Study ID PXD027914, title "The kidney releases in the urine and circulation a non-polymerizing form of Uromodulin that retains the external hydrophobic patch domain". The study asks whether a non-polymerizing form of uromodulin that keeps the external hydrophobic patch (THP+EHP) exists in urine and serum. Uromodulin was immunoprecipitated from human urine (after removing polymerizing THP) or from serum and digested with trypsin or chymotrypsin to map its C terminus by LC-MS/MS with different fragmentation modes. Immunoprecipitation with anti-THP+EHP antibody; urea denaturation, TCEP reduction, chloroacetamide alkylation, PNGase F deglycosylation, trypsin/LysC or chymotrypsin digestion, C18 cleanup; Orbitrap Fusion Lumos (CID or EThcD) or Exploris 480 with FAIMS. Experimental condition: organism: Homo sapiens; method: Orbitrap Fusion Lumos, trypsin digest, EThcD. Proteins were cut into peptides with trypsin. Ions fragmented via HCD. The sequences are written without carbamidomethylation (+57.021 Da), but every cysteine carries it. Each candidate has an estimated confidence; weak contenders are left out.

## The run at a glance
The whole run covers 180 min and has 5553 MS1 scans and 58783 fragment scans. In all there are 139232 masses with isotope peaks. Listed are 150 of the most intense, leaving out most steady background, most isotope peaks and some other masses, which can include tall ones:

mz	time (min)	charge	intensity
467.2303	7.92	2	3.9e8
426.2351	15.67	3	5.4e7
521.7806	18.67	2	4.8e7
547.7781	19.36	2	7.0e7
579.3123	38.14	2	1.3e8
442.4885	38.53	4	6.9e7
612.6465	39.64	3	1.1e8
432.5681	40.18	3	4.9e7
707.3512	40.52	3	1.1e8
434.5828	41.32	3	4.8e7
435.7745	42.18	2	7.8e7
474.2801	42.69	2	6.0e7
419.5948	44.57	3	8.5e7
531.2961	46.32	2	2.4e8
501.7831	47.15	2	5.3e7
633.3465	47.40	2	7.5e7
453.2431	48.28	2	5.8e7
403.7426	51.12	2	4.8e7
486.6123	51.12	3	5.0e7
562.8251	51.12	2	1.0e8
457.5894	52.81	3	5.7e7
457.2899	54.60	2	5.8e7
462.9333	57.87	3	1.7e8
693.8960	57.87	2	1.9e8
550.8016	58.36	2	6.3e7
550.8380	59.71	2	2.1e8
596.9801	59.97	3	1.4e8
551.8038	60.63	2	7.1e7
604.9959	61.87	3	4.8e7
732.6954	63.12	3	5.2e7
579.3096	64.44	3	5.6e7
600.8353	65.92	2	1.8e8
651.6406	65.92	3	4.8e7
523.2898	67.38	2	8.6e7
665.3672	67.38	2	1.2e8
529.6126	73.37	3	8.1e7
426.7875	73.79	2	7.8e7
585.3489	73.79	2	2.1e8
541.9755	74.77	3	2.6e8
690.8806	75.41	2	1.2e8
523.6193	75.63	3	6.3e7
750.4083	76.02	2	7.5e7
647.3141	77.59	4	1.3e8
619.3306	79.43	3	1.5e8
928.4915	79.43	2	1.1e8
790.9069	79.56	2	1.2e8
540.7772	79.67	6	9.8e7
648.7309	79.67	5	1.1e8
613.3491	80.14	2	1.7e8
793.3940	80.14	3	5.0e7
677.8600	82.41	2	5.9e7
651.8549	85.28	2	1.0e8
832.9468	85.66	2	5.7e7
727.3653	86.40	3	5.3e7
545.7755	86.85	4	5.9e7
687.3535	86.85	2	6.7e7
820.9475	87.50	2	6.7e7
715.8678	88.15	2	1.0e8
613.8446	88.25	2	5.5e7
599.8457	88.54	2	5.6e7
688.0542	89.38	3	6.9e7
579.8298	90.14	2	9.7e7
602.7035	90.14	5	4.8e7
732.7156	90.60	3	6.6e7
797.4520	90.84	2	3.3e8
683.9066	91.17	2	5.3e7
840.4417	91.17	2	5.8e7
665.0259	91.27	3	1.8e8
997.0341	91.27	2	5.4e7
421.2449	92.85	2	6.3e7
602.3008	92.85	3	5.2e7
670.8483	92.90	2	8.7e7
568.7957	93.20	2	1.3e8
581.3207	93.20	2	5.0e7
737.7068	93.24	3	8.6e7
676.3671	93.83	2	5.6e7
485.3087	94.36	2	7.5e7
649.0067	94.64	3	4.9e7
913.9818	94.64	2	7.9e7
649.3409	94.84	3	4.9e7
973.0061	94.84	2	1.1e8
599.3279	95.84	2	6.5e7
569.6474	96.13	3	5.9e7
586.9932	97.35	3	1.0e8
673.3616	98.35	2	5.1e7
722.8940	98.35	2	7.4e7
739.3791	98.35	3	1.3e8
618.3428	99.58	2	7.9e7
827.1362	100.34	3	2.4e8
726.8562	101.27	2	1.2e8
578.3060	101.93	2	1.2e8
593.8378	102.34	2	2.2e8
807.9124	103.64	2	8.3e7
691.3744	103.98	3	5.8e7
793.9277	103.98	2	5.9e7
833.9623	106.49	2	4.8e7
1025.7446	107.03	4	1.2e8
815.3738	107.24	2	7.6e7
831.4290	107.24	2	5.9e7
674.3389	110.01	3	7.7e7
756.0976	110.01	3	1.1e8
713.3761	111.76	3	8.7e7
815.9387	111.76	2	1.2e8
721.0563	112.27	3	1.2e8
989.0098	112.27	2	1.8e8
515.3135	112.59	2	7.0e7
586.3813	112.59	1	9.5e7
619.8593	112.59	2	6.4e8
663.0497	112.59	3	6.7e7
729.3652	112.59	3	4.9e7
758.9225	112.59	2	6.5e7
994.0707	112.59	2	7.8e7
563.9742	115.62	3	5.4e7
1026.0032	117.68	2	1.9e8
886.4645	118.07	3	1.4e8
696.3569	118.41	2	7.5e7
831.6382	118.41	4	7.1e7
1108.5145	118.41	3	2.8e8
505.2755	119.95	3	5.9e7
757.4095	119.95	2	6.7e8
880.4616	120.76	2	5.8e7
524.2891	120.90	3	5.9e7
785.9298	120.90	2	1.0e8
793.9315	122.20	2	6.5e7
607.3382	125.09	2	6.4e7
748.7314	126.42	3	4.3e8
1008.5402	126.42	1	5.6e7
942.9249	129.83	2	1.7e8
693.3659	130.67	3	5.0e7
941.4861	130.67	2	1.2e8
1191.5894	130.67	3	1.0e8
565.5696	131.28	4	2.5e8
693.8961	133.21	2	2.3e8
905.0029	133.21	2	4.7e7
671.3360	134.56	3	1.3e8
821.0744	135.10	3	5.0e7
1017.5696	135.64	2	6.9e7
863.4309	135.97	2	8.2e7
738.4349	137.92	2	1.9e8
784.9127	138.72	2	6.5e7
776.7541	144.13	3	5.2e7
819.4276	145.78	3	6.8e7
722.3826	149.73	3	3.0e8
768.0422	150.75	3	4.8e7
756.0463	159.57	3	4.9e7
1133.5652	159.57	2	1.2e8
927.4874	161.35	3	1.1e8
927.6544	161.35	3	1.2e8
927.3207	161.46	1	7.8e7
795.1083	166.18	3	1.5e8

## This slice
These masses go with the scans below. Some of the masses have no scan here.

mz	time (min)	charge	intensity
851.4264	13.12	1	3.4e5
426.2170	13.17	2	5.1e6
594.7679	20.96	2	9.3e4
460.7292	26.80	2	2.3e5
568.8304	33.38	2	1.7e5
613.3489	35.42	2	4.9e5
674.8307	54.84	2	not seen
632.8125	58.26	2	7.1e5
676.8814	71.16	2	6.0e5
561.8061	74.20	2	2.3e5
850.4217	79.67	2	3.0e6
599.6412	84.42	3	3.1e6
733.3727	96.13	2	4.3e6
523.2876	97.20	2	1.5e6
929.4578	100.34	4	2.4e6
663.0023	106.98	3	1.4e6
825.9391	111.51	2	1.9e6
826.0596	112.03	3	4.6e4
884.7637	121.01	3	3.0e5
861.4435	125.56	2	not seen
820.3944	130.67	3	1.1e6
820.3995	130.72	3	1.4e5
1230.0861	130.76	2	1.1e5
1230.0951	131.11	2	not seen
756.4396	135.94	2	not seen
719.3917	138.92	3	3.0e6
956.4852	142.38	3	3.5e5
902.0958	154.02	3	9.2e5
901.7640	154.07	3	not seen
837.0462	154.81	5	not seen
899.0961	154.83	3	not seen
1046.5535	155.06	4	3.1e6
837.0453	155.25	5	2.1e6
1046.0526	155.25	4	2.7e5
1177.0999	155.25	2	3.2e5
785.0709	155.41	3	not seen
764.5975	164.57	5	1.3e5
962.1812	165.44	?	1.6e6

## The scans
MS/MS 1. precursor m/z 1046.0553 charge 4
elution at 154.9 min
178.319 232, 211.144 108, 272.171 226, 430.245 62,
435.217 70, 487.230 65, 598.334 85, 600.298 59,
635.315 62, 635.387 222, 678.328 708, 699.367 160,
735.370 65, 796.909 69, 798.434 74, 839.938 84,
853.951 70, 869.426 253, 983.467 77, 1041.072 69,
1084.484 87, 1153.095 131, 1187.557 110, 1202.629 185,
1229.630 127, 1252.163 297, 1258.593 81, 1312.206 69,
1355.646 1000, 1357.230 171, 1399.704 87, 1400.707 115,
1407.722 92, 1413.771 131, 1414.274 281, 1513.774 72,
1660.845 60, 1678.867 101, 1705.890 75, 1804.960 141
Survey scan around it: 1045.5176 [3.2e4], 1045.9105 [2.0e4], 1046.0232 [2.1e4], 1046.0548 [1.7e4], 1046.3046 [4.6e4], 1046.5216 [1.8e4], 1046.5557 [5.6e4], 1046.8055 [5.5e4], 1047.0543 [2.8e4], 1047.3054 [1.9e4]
What each peak is:
1355.65 y12+
678.33 y12++
1252.16 b23++
1414.27 b26++ 13C
869.43 y7+
272.17 y2+
635.39 b6+
1202.63 b22++
1357.23 b25++
1804.96 b16+
1153.10 b21++
1413.77 b26++
1187.56 y10+
211.14 int(PL)
1678.87 y15+
1407.72 b12+
839.94 y15++
1258.59 y11+
983.47 y8+
1705.89 b15+
435.22 y7++
796.91 b14++
487.23 int(PAGFN)
635.32 y5+
1660.85 y15-H2O+
Rank 1: IGITLHPYYSYVANIVGDKAEVVPLIPAGFNPHAYEPR, probability 90%

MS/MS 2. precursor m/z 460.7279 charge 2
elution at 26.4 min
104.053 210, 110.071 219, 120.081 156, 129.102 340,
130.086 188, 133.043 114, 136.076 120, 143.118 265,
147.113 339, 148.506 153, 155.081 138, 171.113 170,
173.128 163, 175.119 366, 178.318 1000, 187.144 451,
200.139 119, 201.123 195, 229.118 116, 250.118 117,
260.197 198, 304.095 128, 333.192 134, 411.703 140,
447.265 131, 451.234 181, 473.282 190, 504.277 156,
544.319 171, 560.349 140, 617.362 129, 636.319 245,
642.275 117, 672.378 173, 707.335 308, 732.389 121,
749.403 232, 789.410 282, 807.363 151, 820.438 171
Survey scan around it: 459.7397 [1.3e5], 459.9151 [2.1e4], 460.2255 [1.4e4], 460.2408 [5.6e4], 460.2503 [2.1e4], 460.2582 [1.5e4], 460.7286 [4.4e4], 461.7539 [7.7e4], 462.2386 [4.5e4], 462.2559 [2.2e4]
What each peak is:
175.12 y1+
789.41 y7+
104.05 imm M
504.28 y4+
617.36 y5+
304.10 b3+
732.39 y6+
Rank 1: MGDIVTER, probability 90%

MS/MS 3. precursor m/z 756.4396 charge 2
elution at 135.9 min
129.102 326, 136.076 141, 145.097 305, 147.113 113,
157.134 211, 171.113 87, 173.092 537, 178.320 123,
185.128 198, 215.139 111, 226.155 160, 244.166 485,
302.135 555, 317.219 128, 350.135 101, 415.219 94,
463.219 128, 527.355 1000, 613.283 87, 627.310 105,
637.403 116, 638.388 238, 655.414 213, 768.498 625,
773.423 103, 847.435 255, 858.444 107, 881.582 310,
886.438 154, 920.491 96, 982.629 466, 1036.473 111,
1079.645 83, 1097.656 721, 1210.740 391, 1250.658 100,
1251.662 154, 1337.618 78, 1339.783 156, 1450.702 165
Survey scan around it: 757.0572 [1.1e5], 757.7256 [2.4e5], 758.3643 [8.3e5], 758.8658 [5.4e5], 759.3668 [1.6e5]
What each peak is:
527.36 y5+
1097.66 y10+
768.50 y7+
302.14 b3+
173.09 b2+
982.63 y9+
1210.74 y11+
129.10 y1-H2O+
881.58 y8+
145.10 a2+
638.39 y6-NH3+
655.41 y6+
1339.78 y12+
317.22 y3+
147.11 y1+
215.14 int(TL)
415.22 b4+
171.11 int(LG)
613.28 b6-H2O+
1079.65 y10-H2O+
Rank 1: TAELDTLLQPLGIK, probability 99%

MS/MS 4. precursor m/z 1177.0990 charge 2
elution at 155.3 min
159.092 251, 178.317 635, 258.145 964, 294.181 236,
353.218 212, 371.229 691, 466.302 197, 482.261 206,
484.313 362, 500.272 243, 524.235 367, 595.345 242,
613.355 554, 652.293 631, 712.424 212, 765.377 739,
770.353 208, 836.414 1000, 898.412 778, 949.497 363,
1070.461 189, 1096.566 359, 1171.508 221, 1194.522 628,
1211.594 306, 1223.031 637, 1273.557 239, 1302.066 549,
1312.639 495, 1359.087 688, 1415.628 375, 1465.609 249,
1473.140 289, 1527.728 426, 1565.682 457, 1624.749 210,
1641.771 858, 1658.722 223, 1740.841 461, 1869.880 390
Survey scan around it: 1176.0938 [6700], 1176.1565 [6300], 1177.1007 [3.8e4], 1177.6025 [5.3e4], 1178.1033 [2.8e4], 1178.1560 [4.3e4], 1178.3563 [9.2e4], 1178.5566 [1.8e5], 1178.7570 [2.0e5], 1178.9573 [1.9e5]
What each peak is:
836.41 y7+
258.15 b3+
1641.77 y14+
765.38 y6+
371.23 b4+
652.29 y5+
613.36 b6+
1312.64 y11+
1740.84 y15+
1527.73 y13+
1869.88 y16+
524.24 y4+
949.50 y8+
484.31 b5+
1096.57 y9+
1211.59 y10+
595.35 b6-H2O+
294.18 y2+
353.22 b4-H2O+
712.42 b7+
1624.75 y14-NH3+
466.30 b5-H2O+
Rank 1: SAVLLEVNSQTDFLALQDDFK, probability 50%; or SAVILEVNSQTDFLALQDDFK, probability 50%
Leucine and isoleucine cannot be told apart here.

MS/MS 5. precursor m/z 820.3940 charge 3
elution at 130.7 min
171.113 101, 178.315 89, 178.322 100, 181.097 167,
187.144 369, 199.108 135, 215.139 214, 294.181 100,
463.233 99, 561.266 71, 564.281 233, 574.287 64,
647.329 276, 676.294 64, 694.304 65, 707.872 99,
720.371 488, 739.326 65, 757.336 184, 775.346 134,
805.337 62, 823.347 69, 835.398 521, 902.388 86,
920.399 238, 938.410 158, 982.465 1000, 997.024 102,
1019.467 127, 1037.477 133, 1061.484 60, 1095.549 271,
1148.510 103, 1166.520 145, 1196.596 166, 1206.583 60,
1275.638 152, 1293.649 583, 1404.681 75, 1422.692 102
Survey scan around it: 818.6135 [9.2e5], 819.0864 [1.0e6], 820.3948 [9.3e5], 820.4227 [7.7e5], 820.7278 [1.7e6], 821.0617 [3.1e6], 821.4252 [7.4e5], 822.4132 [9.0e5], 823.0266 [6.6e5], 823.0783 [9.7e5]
What each peak is:
982.47 y9+
1293.65 y12+
835.40 y8+
720.37 y7+
187.14 a2+
647.33 y12++
1095.55 y10+
920.40 b9-H2O+
564.28 y5+
215.14 b2+
757.34 b8-H2O+
181.10 int(PT-H2O)
1196.60 y11+
938.41 b9+
1275.64 y12-H2O+
1166.52 b11+
199.11 int(PT)
775.35 b8+
1037.48 b10+
1019.47 b10-H2O+
1148.51 b11-H2O+
1422.69 y13+
171.11 int(PT-CO)
463.23 y4+
1404.68 y13-H2O+
574.29 int(PTIFD)
Rank 1: TLEESGGTYVEPTIFDGVTNAMK, probability 99%

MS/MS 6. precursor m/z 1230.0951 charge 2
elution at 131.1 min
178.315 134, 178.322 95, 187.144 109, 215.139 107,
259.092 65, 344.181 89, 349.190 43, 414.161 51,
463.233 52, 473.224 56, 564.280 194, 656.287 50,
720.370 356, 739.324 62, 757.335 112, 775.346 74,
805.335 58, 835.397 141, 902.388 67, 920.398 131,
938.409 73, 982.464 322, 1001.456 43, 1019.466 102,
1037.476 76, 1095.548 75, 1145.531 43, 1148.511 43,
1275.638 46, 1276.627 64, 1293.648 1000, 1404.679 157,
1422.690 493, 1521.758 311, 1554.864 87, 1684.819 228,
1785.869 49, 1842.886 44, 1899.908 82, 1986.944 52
The same neutral mass as scan 5, at another charge and at about the same time. The peaks in common include scan 5's y4+, y5+, y7+, y8+, y9+, y10+, y12+ and y13+.
What each peak is:
1293.65 y12+
1422.69 y13+
720.37 y7+
982.46 y9+
1521.76 y14+
1684.82 y15+
564.28 y5+
1404.68 y13-H2O+
835.40 y8+
920.40 b9-H2O+
757.34 b8-H2O+
187.14 a2+
215.14 b2+
1019.47 b10-H2O+
344.18 b3+
1899.91 y18+
1037.48 b10+
1095.55 y10+
775.35 b8+
938.41 b9+
259.09 int(EE)
1276.63 y12-NH3+
473.22 b4+
463.23 y4+
1986.94 y19+
656.29 b7-H2O+
1785.87 y16+
1275.64 y12-H2O+
1842.89 y17+
349.19 y3+
1148.51 b11-H2O+
Rank 1: TLEESGGTYVEPTIFDGVTNAMK, probability 90%

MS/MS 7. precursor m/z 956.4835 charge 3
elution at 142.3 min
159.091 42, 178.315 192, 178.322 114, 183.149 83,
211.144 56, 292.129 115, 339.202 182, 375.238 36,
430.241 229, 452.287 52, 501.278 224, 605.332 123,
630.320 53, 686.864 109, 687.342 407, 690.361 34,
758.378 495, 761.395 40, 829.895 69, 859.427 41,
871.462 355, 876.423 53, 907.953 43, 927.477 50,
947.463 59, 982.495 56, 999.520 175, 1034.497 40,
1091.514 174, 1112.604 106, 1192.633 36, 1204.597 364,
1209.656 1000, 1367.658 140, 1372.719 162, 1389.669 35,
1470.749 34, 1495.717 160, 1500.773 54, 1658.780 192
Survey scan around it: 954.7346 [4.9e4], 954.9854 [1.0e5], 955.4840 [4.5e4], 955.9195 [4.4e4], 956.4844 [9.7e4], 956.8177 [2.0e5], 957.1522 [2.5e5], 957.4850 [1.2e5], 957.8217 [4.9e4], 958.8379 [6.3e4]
What each peak is:
1209.66 y12+
758.38 y8+
687.34 y7+
1204.60 b11+
871.46 y9+
430.24 y4+
501.28 y5+
1658.78 b14+
339.20 int(PLQ)
999.52 y10+
1091.51 b10+
1372.72 y13+
1495.72 b13+
1367.66 b12+
605.33 y12++
292.13 int(YQ)
686.86 y13++
1112.60 y11+
183.15 int(PL-CO)
829.90 b14++
947.46 b8+
211.14 int(PL)
982.50 y10-NH3+
1500.77 y14+
630.32 y6+
876.42 b7+
452.29 int(PLQL)
159.09 imm W
761.40 b6+
1034.50 b9+
375.24 b3+
1192.63 y12-NH3+
690.36 b5+
Rank 1: KFVWEADASGLYQYPLQLAGEAPTGR, probability 99%

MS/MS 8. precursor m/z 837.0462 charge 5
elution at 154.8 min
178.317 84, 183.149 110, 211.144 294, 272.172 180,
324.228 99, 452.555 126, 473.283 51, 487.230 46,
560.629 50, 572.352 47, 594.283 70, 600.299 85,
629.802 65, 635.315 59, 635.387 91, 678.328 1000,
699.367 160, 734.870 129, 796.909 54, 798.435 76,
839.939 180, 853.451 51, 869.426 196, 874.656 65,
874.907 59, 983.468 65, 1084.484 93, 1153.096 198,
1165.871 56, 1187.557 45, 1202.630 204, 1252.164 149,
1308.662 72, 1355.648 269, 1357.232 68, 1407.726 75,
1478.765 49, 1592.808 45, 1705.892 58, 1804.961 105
The same neutral mass as scan 1, in a different charge state and at about the same time. Recurring here: scan 1's y2+, y5+, y7+, y8+, y10+, y12+, y12++ and y15++.
What each peak is:
678.33 y12++
211.14 int(PL)
1355.65 y12+
1202.63 b22++
1153.10 b21++
869.43 y7+
839.94 y15++
272.17 y2+
1252.16 b23++
734.87 y13++
452.56 y12+++
183.15 int(PL-CO)
1804.96 b16+
324.23 int(PLI)
635.39 b6+
1407.73 b12+
1308.66 b11+
594.28 y10++
1357.23 b25++
983.47 y8+
629.80 y11++
635.32 y5+
1705.89 b15+
796.91 b14++
853.45 b15++
1478.77 b13+
487.23 int(PAGFN)
1592.81 b14+
1187.56 y10+
Rank 1: IGITLHPYYSYVANIVGDKAEVVPLIPAGFNPHAYEPR, probability 90%

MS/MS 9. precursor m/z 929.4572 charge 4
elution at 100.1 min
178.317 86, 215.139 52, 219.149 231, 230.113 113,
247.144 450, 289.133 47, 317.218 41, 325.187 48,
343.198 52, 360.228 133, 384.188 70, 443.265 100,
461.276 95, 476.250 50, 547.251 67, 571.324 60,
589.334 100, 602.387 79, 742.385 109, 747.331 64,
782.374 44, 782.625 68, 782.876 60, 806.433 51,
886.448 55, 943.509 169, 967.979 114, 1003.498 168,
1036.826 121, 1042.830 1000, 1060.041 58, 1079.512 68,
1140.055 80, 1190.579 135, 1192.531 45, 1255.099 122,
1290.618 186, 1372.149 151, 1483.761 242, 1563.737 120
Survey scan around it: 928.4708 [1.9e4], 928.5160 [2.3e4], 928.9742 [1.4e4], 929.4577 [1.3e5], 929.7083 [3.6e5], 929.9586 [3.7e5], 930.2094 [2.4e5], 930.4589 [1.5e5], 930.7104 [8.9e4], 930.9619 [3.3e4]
What each peak is:
1042.83 y28+++
247.14 b2+
1483.76 y14+
219.15 a2+
1290.62 y23++
943.51 y9+
1003.50 y18++
1372.15 y24++
1190.58 y21++
360.23 b3+
1255.10 y22++
1563.74 y28++
967.98 y17++
230.11 int(TQ)
742.39 y14++
443.27 b4-H2O+
589.33 b5+
461.28 b4+
1140.06 y20++
602.39 y6+
384.19 int(TQPG)
547.25 int(PGTQY)
571.32 b5-H2O+
1060.04 y19++
886.45 y16++
343.20 int(ITQ)
215.14 int(IT)
806.43 y15++
325.19 int(ITQ-H2O)
289.13 int(CK)
317.22 y3+
Rank 1: VFITQPGTQYAETCIAYCKPGEEKPEDTALGLK, probability 99%

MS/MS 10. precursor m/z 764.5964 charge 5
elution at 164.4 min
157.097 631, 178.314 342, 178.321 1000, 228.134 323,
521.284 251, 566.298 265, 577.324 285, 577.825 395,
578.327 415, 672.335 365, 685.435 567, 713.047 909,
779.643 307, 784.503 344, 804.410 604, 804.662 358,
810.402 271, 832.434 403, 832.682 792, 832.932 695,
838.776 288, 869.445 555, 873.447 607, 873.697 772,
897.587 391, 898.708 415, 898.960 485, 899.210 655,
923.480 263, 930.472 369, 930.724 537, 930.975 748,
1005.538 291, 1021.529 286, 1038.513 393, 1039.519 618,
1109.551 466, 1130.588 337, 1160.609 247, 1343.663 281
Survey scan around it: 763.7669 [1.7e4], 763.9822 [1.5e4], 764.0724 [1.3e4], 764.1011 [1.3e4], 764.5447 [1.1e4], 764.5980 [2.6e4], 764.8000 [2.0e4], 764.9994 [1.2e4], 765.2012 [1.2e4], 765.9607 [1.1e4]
What each peak is: -
Rank 1: none found

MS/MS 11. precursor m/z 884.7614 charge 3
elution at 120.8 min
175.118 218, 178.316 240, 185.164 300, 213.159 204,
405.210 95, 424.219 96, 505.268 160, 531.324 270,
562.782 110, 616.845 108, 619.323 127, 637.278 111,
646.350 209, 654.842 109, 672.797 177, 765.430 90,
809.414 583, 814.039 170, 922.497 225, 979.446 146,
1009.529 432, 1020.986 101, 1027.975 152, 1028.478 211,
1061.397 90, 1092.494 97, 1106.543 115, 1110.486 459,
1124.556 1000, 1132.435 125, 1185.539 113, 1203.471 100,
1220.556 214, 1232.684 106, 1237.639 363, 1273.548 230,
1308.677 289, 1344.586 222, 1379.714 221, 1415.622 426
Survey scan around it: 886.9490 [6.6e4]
What each peak is:
1124.56 y9+
809.41 y6+
1110.49 b10+
1009.53 y8+
1415.62 b13+
1237.64 y10+
185.16 a2+
1308.68 y11+
531.32 y4+
1273.55 b11+
922.50 y7+
1344.59 b12+
1379.71 y12+
175.12 y1+
1220.56 y21++
1028.48 y17++ 13C
646.35 y5+
213.16 b2+
672.80 b12++
814.04 y21+++
505.27 y8++
1027.98 y17++
979.45 b9+
619.32 y10++
1106.54 y9-H2O+
637.28 b11++
562.78 y9++
654.84 y11++
1092.49 y18++
405.21 y6++
Rank 1: LVANAEHEDMYAAIDSLYDKLDR, probability 99%

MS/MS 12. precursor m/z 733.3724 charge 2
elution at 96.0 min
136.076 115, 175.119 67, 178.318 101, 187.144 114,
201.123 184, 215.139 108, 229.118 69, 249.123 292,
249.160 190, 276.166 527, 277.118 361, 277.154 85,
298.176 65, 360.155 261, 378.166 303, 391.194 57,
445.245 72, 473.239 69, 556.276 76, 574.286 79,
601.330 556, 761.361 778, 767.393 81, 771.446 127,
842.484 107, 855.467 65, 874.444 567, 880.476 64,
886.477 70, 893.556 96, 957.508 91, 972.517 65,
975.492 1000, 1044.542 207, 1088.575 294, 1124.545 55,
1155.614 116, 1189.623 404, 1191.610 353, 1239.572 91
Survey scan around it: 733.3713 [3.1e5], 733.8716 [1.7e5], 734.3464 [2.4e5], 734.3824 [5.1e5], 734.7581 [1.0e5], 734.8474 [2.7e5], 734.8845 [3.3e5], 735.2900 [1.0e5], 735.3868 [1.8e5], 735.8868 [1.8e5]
What each peak is:
975.49 y8+
761.36 y6+
874.44 y7+
601.33 y5+
276.17 y2+
1189.62 y10+
277.12 b2+
378.17 b3+
1088.58 y9+
249.12 a2+
360.16 b3-H2O+
201.12 int(ID-CO)
187.14 int(TL-CO)
215.14 int(TL)
574.29 b5-H2O+
229.12 int(ID)
473.24 b4-H2O+
175.12 y1+
391.19 y3+
Rank 1: FETLTLCPIDTR, probability 99%

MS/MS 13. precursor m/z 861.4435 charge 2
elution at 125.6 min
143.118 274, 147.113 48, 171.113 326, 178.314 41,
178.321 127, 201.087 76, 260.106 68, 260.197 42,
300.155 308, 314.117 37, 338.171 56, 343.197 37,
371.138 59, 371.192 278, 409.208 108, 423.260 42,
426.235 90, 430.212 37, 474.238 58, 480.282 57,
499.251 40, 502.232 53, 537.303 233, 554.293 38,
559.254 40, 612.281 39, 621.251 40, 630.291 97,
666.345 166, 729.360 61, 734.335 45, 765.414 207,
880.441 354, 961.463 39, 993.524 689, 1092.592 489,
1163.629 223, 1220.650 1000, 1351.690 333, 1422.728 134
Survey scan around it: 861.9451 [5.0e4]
What each peak is:
1220.65 y12+
993.52 y9+
1092.59 y10+
880.44 y8+
1351.69 y13+
171.11 b2+
300.16 b3+
371.19 b4+
143.12 a2+
537.30 y5+
1163.63 y11+
765.41 y7+
666.35 y6+
1422.73 y14+
630.29 b7+
201.09 int(EA)
260.11 int(AMG)
729.36 b8+
474.24 a5+
480.28 y4+
502.23 b5+
147.11 y1+
423.26 y3+
260.20 y2+
559.25 b6+
612.28 b7-H2O+
343.20 a4+
Rank 1: GLEAMGAVIDVEGGYIK, probability 99%

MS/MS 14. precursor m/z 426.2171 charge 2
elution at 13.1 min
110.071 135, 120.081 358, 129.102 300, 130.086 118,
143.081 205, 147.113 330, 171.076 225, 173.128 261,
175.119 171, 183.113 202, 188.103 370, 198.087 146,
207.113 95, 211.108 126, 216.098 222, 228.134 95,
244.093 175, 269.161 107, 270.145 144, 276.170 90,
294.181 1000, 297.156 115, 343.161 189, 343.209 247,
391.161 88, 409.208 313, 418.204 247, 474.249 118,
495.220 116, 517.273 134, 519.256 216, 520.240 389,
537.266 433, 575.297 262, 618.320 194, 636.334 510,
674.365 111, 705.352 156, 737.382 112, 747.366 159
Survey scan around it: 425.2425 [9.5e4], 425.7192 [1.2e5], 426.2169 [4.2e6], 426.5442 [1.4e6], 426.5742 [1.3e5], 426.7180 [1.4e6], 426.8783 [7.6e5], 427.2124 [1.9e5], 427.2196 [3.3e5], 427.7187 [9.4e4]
What each peak is:
294.18 y2+
636.33 y5+
537.27 y4+
520.24 y4-NH3+
188.10 a2+
120.08 imm F
147.11 y1+
409.21 y3+
129.10 y1-H2O+
216.10 b2+
519.26 y4-H2O+
618.32 y5-H2O+
343.16 int(VQD)
244.09 int(QD)
198.09 b2-H2O+
130.09 y1-NH3+
297.16 b3-H2O+
737.38 y6+
228.13 int(VQ)
276.17 y2-H2O+
391.16 int(QDF)
Rank 1: NTVQDFK, probability 99%

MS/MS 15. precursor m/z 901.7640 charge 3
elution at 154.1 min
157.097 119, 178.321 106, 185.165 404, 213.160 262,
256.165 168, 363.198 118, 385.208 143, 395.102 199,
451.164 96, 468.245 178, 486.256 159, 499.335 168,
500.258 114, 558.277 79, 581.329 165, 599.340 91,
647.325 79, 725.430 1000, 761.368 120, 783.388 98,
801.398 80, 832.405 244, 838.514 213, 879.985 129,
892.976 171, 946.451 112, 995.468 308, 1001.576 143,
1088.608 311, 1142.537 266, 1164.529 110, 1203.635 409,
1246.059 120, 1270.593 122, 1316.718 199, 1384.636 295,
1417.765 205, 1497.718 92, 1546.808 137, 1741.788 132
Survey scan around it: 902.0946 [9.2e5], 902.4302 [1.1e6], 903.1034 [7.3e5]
What each peak is:
185.17 a2+
995.47 y8+
1384.64 y11+
1142.54 y9+
213.16 b2+
832.41 y7+
1741.79 y14+
1270.59 y10+
761.37 y6+
1246.06 y21++
363.20 y3+
500.26 y4+
1164.53 y20++
1497.72 y12+
647.33 y5+
Rank 1: LVYSAEEAVDEINQFYANFHSTR, probability 99%

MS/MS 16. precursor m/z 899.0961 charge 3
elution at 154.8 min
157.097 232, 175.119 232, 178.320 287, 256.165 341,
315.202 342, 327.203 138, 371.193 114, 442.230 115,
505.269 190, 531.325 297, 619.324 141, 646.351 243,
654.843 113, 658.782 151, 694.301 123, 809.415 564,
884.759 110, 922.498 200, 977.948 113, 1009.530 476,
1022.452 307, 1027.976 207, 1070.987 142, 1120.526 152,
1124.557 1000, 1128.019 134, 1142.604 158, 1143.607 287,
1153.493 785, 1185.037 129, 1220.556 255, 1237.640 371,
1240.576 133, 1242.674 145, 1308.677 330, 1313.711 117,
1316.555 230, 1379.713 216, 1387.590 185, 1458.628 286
Relative to scan 11, this peptide measures about 43.00 Da heavier. The peaks in common include scan 11's y9+, y10+, y10++, y11+, y11++, y12+, y17++ and y21++. Moved by the same mass, divided by the ion's charge: that scan's b2+ to 256.17, b9+ to 1022.45, b10+ to 1153.49, b11+ to 1316.56, b11++ to 658.78.
What each peak is:
1124.56 y9+
1153.49 b10+
809.42 y6+
1009.53 y8+
1237.64 y10+
256.17 b2+
1308.68 y11+
1022.45 b9+
531.33 y4+
1458.63 b13+
1220.56 y21++
646.35 y5+
175.12 y1+
157.10 b1+
1316.56 b11+
1379.71 y12+
1027.98 y17++
922.50 y7+
505.27 y8++
1387.59 b12+
658.78 b11++
619.32 y10++
327.20 b3+
1128.02 y19++
1185.04 y20++
694.30 b12++
371.19 int(AAID)
654.84 y11++
Rank 1: (+43.01)-LVANAEHEDMYAAIDSLYDKLDR, probability 70%

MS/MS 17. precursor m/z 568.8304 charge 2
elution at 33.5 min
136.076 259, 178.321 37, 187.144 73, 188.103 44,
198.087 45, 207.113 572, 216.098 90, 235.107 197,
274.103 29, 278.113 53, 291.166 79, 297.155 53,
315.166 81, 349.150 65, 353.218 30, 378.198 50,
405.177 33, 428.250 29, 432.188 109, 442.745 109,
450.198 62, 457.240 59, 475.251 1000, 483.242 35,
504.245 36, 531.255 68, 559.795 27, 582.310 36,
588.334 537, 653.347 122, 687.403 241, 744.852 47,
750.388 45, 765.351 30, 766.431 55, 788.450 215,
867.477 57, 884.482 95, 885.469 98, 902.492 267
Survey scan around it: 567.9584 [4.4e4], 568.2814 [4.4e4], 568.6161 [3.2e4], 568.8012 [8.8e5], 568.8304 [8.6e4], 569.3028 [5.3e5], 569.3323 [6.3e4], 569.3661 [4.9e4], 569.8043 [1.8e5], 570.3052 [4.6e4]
What each peak is:
653.35 y6+
867.48 y8+
766.43 y7+
582.31 y5+
483.24 y4+
353.22 b4-H2O+
Rank 1: VGLTIAVHNGR, probability 90%

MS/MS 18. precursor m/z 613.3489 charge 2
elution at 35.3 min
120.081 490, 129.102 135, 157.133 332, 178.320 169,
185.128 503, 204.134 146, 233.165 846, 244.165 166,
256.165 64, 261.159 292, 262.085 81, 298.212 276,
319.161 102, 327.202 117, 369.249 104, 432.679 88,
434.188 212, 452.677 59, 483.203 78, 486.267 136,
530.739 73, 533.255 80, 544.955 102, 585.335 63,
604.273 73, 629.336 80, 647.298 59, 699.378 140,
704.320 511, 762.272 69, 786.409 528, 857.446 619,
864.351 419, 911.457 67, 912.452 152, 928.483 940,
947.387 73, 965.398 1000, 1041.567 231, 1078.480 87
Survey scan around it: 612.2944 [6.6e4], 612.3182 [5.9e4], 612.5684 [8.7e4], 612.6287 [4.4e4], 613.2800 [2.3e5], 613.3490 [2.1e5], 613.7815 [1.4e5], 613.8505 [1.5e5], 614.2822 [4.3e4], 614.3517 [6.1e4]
What each peak is:
928.48 y9+
857.45 y8+
786.41 y7+
185.13 b2+
157.13 a2+
298.21 b3+
1041.57 y10+
244.17 y2+
699.38 y6+
486.27 y4+
129.10 y1-H2O+
369.25 b4+
911.46 y9-NH3+
256.17 int(IAA)
585.34 y5+
Rank 1: ALIAASNVNQPK, probability 99%
Further peaks fit a co-eluting peptide: FITCGNVDDGK/2 at m/z 613.28, with y2+ 204.13, b2+ 261.16, y3+ 319.16, y4+ 434.19, y5+ 533.26, y6+ 647.30, y7+ 704.32, y8+ 864.35, y9+ 965.40, y10+ 1078.48

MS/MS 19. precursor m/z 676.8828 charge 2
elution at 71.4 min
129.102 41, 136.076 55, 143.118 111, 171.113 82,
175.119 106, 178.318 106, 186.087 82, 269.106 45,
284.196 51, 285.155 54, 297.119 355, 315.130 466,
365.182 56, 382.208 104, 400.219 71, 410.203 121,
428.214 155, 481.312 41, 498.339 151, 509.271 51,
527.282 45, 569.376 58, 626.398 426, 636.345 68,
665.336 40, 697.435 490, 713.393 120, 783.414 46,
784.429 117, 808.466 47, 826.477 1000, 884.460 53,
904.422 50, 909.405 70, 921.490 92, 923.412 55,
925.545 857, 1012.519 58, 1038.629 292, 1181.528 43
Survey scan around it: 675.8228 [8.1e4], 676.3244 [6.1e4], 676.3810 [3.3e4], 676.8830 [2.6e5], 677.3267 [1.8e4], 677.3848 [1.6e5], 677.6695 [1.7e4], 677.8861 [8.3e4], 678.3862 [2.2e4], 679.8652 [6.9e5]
What each peak is:
826.48 y8+
925.55 y9+
697.44 y7+
315.13 b3+
626.40 y6+
297.12 b3-H2O+
1038.63 y10+
428.21 b4+
498.34 y4+
410.20 b4-H2O+
175.12 y1+
186.09 int(GQ)
400.22 a4+
569.38 y5+
509.27 b5-H2O+
808.47 y8-H2O+
527.28 b5+
481.31 y4-NH3+
Rank 1: EGQIVEAGAPLIR, probability 75%; or EGQIVEAGAPLLR, probability 25%
Leucine and isoleucine cannot be told apart here.

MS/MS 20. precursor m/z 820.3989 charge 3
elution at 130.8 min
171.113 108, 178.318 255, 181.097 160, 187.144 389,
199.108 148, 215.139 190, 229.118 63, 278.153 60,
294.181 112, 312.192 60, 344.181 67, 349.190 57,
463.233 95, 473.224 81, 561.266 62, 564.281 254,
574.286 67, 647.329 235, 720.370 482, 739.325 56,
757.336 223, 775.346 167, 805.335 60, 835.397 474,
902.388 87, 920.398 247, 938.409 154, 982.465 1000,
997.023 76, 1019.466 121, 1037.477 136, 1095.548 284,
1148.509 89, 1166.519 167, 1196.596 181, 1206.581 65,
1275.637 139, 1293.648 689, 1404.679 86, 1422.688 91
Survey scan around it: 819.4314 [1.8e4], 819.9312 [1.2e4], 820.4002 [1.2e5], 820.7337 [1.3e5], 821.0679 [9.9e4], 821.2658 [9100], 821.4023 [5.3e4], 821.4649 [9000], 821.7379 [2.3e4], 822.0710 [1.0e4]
Same neutral mass as scan 6, in a different charge state and at about the same time. Recurring here: that scan's y4+, y5+, y7+, y8+, y9+, y10+, y12+ and y13+.
What each peak is:
982.47 y9+
1293.65 y12+
720.37 y7+
835.40 y8+
187.14 a2+
1095.55 y10+
564.28 y5+
920.40 b9-H2O+
647.33 y12++
757.34 b8-H2O+
215.14 b2+
1196.60 y11+
1166.52 b11+
775.35 b8+
181.10 int(PT-H2O)
938.41 b9+
199.11 int(PT)
1275.64 y12-H2O+
1037.48 b10+
1019.47 b10-H2O+
294.18 int(PTI-H2O)
171.11 int(PT-CO)
463.23 y4+
1422.69 y13+
1148.51 b11-H2O+
1404.68 y13-H2O+
473.22 b4+
344.18 b3+
574.29 int(PTIFD)
229.12 int(VE)
278.15 y2+
312.19 int(PTI)
349.19 y3+
Rank 1: TLEESGGTYVEPTIFDGVTNAMK, probability 90%

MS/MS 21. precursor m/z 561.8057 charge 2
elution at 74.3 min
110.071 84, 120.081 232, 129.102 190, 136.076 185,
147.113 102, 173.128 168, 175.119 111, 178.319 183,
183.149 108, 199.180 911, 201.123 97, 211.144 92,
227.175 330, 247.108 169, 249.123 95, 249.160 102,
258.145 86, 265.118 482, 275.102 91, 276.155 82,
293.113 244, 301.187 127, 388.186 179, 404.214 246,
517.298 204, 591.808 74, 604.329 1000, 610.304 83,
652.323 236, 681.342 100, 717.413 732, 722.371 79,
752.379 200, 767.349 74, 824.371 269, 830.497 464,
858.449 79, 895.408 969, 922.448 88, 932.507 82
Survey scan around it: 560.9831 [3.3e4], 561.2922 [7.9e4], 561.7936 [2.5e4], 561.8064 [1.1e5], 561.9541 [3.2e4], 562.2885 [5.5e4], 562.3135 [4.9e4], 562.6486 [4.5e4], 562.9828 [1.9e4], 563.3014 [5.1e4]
What each peak is:
604.33 y6+
717.41 y7+
265.12 a2+
830.50 y8+
404.21 y4+
293.11 b2+
517.30 y5+
129.10 y1-H2O+
136.08 imm Y
388.19 b3-H2O+
173.13 int(LS-CO)
147.11 y1+
201.12 int(LS)
275.10 b2-H2O+
258.15 y2-H2O+
276.16 y2+
Rank 1: EYLLSLGAEK, probability 99%
Further peaks fit a co-eluting peptide: LIAGDGFCLR/2 at m/z 561.29, with y1+ 175.12, b2+ 227.18, y5+ 652.32, y6+ 767.35, y7+ 824.37, y8+ 895.41

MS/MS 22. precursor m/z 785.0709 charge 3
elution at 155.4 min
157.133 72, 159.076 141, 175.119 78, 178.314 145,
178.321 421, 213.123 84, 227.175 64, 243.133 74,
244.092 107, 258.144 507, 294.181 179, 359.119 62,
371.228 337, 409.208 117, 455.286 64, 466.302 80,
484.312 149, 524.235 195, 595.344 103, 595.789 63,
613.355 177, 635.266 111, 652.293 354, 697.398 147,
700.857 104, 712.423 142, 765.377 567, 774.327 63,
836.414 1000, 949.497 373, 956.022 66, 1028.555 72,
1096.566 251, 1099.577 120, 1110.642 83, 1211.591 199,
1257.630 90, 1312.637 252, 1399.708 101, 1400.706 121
What each peak is:
836.41 y7+
765.38 y6+
258.14 b3+
949.50 y8+
652.29 y5+
371.23 b4+
1312.64 y11+
1096.57 y9+
1211.59 y10+
524.24 y4+
294.18 y2+
613.36 b6+
484.31 b5+
712.42 b7+
159.08 b2+
409.21 y3+
635.27 y5-NH3+
244.09 int(QD)
595.34 b6-H2O+
1257.63 b12+
466.30 b5-H2O+
243.13 int(LE)
455.29 int(VLLE)
227.18 int(LL)
359.12 int(QDD)
Rank 1: SAVLLEVNSQTDFLALQDDFK, probability 50%; or SAVILEVNSQTDFLALQDDFK, probability 50%
Leucine and isoleucine cannot be told apart here.

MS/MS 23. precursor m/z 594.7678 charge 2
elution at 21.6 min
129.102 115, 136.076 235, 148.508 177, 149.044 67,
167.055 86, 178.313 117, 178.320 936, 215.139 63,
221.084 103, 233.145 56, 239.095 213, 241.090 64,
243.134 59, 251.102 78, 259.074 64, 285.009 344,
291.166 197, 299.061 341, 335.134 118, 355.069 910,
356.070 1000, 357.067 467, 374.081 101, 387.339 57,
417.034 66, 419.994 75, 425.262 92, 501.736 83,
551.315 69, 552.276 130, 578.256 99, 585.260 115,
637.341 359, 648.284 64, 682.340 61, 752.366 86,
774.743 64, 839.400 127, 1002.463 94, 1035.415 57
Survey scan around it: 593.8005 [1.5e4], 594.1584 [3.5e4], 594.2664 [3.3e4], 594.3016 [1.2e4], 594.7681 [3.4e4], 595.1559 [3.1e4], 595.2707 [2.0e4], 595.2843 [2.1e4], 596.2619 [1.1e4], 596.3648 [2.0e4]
What each peak is:
637.34 y5+
136.08 imm Y
839.40 y7+
1002.46 y8+
425.26 y3+
752.37 y6+
501.74 y8++
Rank 1: ADYSDPDHLR, probability 90%

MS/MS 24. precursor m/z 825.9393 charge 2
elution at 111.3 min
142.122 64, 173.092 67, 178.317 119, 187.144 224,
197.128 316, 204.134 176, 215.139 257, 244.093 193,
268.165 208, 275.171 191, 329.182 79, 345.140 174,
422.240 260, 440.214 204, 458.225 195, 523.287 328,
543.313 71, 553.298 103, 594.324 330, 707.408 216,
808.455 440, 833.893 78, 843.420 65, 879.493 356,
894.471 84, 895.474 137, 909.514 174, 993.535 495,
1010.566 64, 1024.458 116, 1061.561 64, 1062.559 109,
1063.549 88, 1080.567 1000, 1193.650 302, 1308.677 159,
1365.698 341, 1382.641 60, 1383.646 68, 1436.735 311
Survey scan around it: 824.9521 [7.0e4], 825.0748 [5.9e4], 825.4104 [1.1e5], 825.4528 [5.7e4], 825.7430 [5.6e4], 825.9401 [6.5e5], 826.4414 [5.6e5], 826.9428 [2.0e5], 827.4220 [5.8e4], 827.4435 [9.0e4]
What each peak is:
1080.57 y11+
993.54 y10+
808.46 y8+
879.49 y9+
1365.70 y14+
594.32 y6+
523.29 y5+
197.13 b2-H2O+
1436.74 y15+
1193.65 y12+
422.24 y4+
215.14 b2+
187.14 a2+
707.41 y7+
268.17 b3-H2O+
440.21 b5-H2O+
458.23 b5+
244.09 int(AGD)
275.17 y3+
204.13 y2+
345.14 int(TAGD)
1308.68 y13+
1062.56 y11-H2O+
553.30 b6-H2O+
1063.55 y11-NH3+
173.09 int(TA)
843.42 b9+
Rank 1: LTAGDLSNATLATFAGK, probability 99%

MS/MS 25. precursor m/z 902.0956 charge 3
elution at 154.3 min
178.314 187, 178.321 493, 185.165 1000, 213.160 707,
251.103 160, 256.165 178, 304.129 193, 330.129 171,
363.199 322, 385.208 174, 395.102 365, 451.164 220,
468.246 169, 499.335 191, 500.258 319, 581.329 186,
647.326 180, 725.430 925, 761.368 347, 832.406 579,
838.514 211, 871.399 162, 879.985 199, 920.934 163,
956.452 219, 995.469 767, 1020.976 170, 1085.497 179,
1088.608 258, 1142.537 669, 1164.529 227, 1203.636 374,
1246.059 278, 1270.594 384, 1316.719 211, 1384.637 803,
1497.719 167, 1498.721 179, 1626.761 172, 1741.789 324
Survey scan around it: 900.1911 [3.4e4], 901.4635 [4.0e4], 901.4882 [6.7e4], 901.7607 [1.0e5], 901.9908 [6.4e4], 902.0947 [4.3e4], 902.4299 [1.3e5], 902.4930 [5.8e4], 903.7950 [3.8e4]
What each peak is:
185.17 a2+
1384.64 y11+
995.47 y8+
213.16 b2+
1142.54 y9+
832.41 y7+
1270.59 y10+
761.37 y6+
1741.79 y14+
363.20 y3+
500.26 y4+
1246.06 y21++
1164.53 y20++
956.45 y16++
647.33 y5+
1498.72 y12+ 13C
1085.50 y18++
1626.76 y13+
330.13 int(AEE)
1020.98 y17++
1497.72 y12+
920.93 y15++
871.40 y14++
251.10 int(YS)
Rank 1: LVYSAEEAVDEINQFYANFHSTR as its M+1 isotope, probability 99%

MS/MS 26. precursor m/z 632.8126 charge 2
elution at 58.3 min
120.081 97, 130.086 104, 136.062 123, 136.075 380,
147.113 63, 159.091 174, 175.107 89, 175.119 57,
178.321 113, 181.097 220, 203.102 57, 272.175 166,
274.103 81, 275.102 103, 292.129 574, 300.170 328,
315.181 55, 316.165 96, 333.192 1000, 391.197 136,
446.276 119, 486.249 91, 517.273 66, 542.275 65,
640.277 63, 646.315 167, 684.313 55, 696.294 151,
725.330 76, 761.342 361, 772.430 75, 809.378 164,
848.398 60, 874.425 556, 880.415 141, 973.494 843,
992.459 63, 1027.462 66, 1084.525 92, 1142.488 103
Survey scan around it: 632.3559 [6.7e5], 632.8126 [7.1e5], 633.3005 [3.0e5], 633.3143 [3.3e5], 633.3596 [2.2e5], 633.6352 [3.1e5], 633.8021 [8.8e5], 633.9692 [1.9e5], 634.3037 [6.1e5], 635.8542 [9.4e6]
What each peak is:
973.49 y8+
292.13 b2+
874.43 y7+
136.08 imm Y
761.34 y6+
646.32 y5+
391.20 b3+
275.10 b2-NH3+
1084.53 y9-NH3+
517.27 y4+
542.28 y9-H2O++
175.12 y1+
Rank 1: YQVLDEVENR, probability 99%
Further peaks fit a co-eluting peptide: SGELAIADDYGR/2 at m/z 633.80, with b3+ 274.10, y6+ 696.29, y7+ 809.38, y8+ 880.42

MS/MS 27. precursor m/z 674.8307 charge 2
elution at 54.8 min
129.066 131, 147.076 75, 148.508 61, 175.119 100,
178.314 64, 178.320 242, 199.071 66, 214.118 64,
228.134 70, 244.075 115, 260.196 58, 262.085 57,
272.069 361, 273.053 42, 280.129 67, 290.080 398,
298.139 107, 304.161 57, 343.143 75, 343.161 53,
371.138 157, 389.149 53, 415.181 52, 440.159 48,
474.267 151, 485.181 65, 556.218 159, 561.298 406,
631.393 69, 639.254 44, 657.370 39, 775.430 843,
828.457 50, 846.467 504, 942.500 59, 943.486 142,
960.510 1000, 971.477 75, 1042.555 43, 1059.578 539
What each peak is:
960.51 y9+
775.43 y7+
1059.58 y10+
846.47 y8+
561.30 y5+
290.08 b2+
272.07 b2-H2O+
556.22 b5-H2O+
371.14 b3-H2O+
474.27 y4+
943.49 y9-NH3+
175.12 y1+
485.18 b4-H2O+
214.12 int(VN)
942.50 y9-H2O+
304.16 y2+
262.09 a2+
389.15 b3+
828.46 y8-H2O+
1042.56 y10-NH3+
Rank 1: ECVNATLSGIER, probability 99%

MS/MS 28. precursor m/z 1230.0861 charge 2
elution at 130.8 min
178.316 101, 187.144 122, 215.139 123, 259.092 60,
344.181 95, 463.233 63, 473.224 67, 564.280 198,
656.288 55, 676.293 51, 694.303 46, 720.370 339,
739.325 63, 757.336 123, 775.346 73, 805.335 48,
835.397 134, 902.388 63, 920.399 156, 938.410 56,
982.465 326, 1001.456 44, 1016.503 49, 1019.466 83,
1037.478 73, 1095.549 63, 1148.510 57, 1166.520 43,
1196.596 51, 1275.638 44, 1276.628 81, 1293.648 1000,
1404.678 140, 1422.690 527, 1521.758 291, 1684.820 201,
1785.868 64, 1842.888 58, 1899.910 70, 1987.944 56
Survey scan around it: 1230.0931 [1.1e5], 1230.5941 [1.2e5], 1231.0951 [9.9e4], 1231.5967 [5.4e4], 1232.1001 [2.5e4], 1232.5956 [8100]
The same neutral mass as scan 5, in a different charge state and at about the same time. Shared peaks include scan 5's y5+, y7+, y8+, y9+, y10+, y11+, y12+ and y13+.
What each peak is:
1293.65 y12+
1422.69 y13+
720.37 y7+
982.47 y9+
1521.76 y14+
1684.82 y15+
564.28 y5+
920.40 b9-H2O+
1404.68 y13-H2O+
835.40 y8+
215.14 b2+
757.34 b8-H2O+
187.14 a2+
344.18 b3+
1019.47 b10-H2O+
1276.63 y12-NH3+
775.35 b8+
1037.48 b10+
1899.91 y18+
473.22 b4+
1785.87 y16+
463.23 y4+
1095.55 y10+
259.09 int(EE)
1842.89 y17+
1148.51 b11-H2O+
938.41 b9+
656.29 b7-H2O+
1196.60 y11+
1275.64 y12-H2O+
1166.52 b11+
Rank 1: TLEESGGTYVEPTIFDGVTNAMK, probability 99%

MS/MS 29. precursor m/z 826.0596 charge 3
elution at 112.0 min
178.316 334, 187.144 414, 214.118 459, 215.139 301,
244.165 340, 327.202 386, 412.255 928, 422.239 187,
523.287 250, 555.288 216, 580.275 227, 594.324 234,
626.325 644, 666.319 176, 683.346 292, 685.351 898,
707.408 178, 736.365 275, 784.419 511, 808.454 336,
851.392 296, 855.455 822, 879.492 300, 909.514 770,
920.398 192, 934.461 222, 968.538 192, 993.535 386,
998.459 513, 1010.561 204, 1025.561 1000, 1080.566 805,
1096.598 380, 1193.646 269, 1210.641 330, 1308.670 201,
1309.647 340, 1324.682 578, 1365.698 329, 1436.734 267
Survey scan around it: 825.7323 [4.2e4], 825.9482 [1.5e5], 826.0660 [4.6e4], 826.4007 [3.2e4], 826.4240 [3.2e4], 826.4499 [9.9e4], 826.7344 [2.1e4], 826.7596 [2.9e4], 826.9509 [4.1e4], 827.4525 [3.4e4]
What each peak is:
998.46 y9+
187.14 a2+
1309.65 y12+
215.14 b2+
851.39 y8+
736.37 y7+
580.28 y5+
934.46 y9-CH4SO+
920.40 b9-H2O+
Rank 1: TLEESGGTYVEPTIFDGVTNAM(+15.99)K as its M+1 isotope, probability 90%

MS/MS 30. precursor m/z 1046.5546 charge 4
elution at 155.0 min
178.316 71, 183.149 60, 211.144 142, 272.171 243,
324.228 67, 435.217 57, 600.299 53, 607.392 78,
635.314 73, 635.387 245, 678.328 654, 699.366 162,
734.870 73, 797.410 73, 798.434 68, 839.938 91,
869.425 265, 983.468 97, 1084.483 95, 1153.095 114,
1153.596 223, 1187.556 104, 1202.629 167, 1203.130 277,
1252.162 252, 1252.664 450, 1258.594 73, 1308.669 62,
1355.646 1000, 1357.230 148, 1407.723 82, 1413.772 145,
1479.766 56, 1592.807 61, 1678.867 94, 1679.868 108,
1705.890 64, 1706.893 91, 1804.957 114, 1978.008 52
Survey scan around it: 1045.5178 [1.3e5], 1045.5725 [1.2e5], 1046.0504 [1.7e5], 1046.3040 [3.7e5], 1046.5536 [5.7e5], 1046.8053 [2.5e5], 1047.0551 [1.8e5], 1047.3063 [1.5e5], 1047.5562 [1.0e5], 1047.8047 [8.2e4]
What each peak is:
1355.65 y12+
678.33 y12++
1252.66 b23++ 13C
1203.13 b22++ 13C
869.43 y7+
1252.16 b23++
635.39 b6+
272.17 y2+
1153.60 b21++ 13C
1202.63 b22++
1357.23 b25++
1413.77 b26++
211.14 int(PL)
1804.96 b16+
1153.10 b21++
1679.87 y15+ 13C
1187.56 y10+
983.47 y8+
1678.87 y15+
1706.89 b15+ 13C
839.94 y15++
1407.72 b12+
607.39 a6+
1258.59 y11+
734.87 y13++
635.31 y5+
324.23 int(PLI)
1705.89 b15+
1308.67 b11+
1592.81 b14+
183.15 int(PL-CO)
435.22 y7++
Rank 1: IGITLHPYYSYVANIVGDKAEVVPLIPAGFNPHAYEPR as its M+2 isotope, probability 90%

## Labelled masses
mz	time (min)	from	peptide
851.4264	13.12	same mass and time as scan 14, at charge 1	NTVQDFK
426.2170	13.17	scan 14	NTVQDFK
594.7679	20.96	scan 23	ADYSDPDHLR
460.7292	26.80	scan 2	MGDIVTER
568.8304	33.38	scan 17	VGLTIAVHNGR
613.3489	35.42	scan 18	ALIAASNVNQPK
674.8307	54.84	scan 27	ECVNATLSGIER
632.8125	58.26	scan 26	YQVLDEVENR
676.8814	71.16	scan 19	EGQIVEAGAPLIR (I or L uncertain)
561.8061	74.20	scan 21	EYLLSLGAEK
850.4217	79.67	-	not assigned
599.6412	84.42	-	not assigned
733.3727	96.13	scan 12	FETLTLCPIDTR
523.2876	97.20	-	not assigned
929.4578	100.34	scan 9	VFITQPGTQYAETCIAYCKPGEEKPEDTALGLK
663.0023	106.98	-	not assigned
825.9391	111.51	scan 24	LTAGDLSNATLATFAGK
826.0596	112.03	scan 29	TLEESGGTYVEPTIFDGVTNAM(+15.99)K as its M+1 isotope
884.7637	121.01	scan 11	LVANAEHEDMYAAIDSLYDKLDR
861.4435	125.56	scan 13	GLEAMGAVIDVEGGYIK
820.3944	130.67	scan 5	TLEESGGTYVEPTIFDGVTNAMK
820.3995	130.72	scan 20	TLEESGGTYVEPTIFDGVTNAMK
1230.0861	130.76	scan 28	TLEESGGTYVEPTIFDGVTNAMK
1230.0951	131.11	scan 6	TLEESGGTYVEPTIFDGVTNAMK
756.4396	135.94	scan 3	TAELDTLLQPLGIK
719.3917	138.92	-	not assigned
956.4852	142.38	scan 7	KFVWEADASGLYQYPLQLAGEAPTGR
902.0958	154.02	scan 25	LVYSAEEAVDEINQFYANFHSTR as its M+1 isotope
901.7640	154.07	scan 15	LVYSAEEAVDEINQFYANFHSTR
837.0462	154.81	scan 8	IGITLHPYYSYVANIVGDKAEVVPLIPAGFNPHAYEPR
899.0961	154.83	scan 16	(+43.01)-LVANAEHEDMYAAIDSLYDKLDR (uncertain)
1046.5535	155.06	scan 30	IGITLHPYYSYVANIVGDKAEVVPLIPAGFNPHAYEPR as its M+2 isotope
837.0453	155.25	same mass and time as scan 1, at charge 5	IGITLHPYYSYVANIVGDKAEVVPLIPAGFNPHAYEPR
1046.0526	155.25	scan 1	IGITLHPYYSYVANIVGDKAEVVPLIPAGFNPHAYEPR
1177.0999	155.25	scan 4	SAVLLEVNSQTDFLALQDDFK (I or L uncertain)
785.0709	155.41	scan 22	SAVLLEVNSQTDFLALQDDFK (I or L uncertain)
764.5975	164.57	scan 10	not assigned
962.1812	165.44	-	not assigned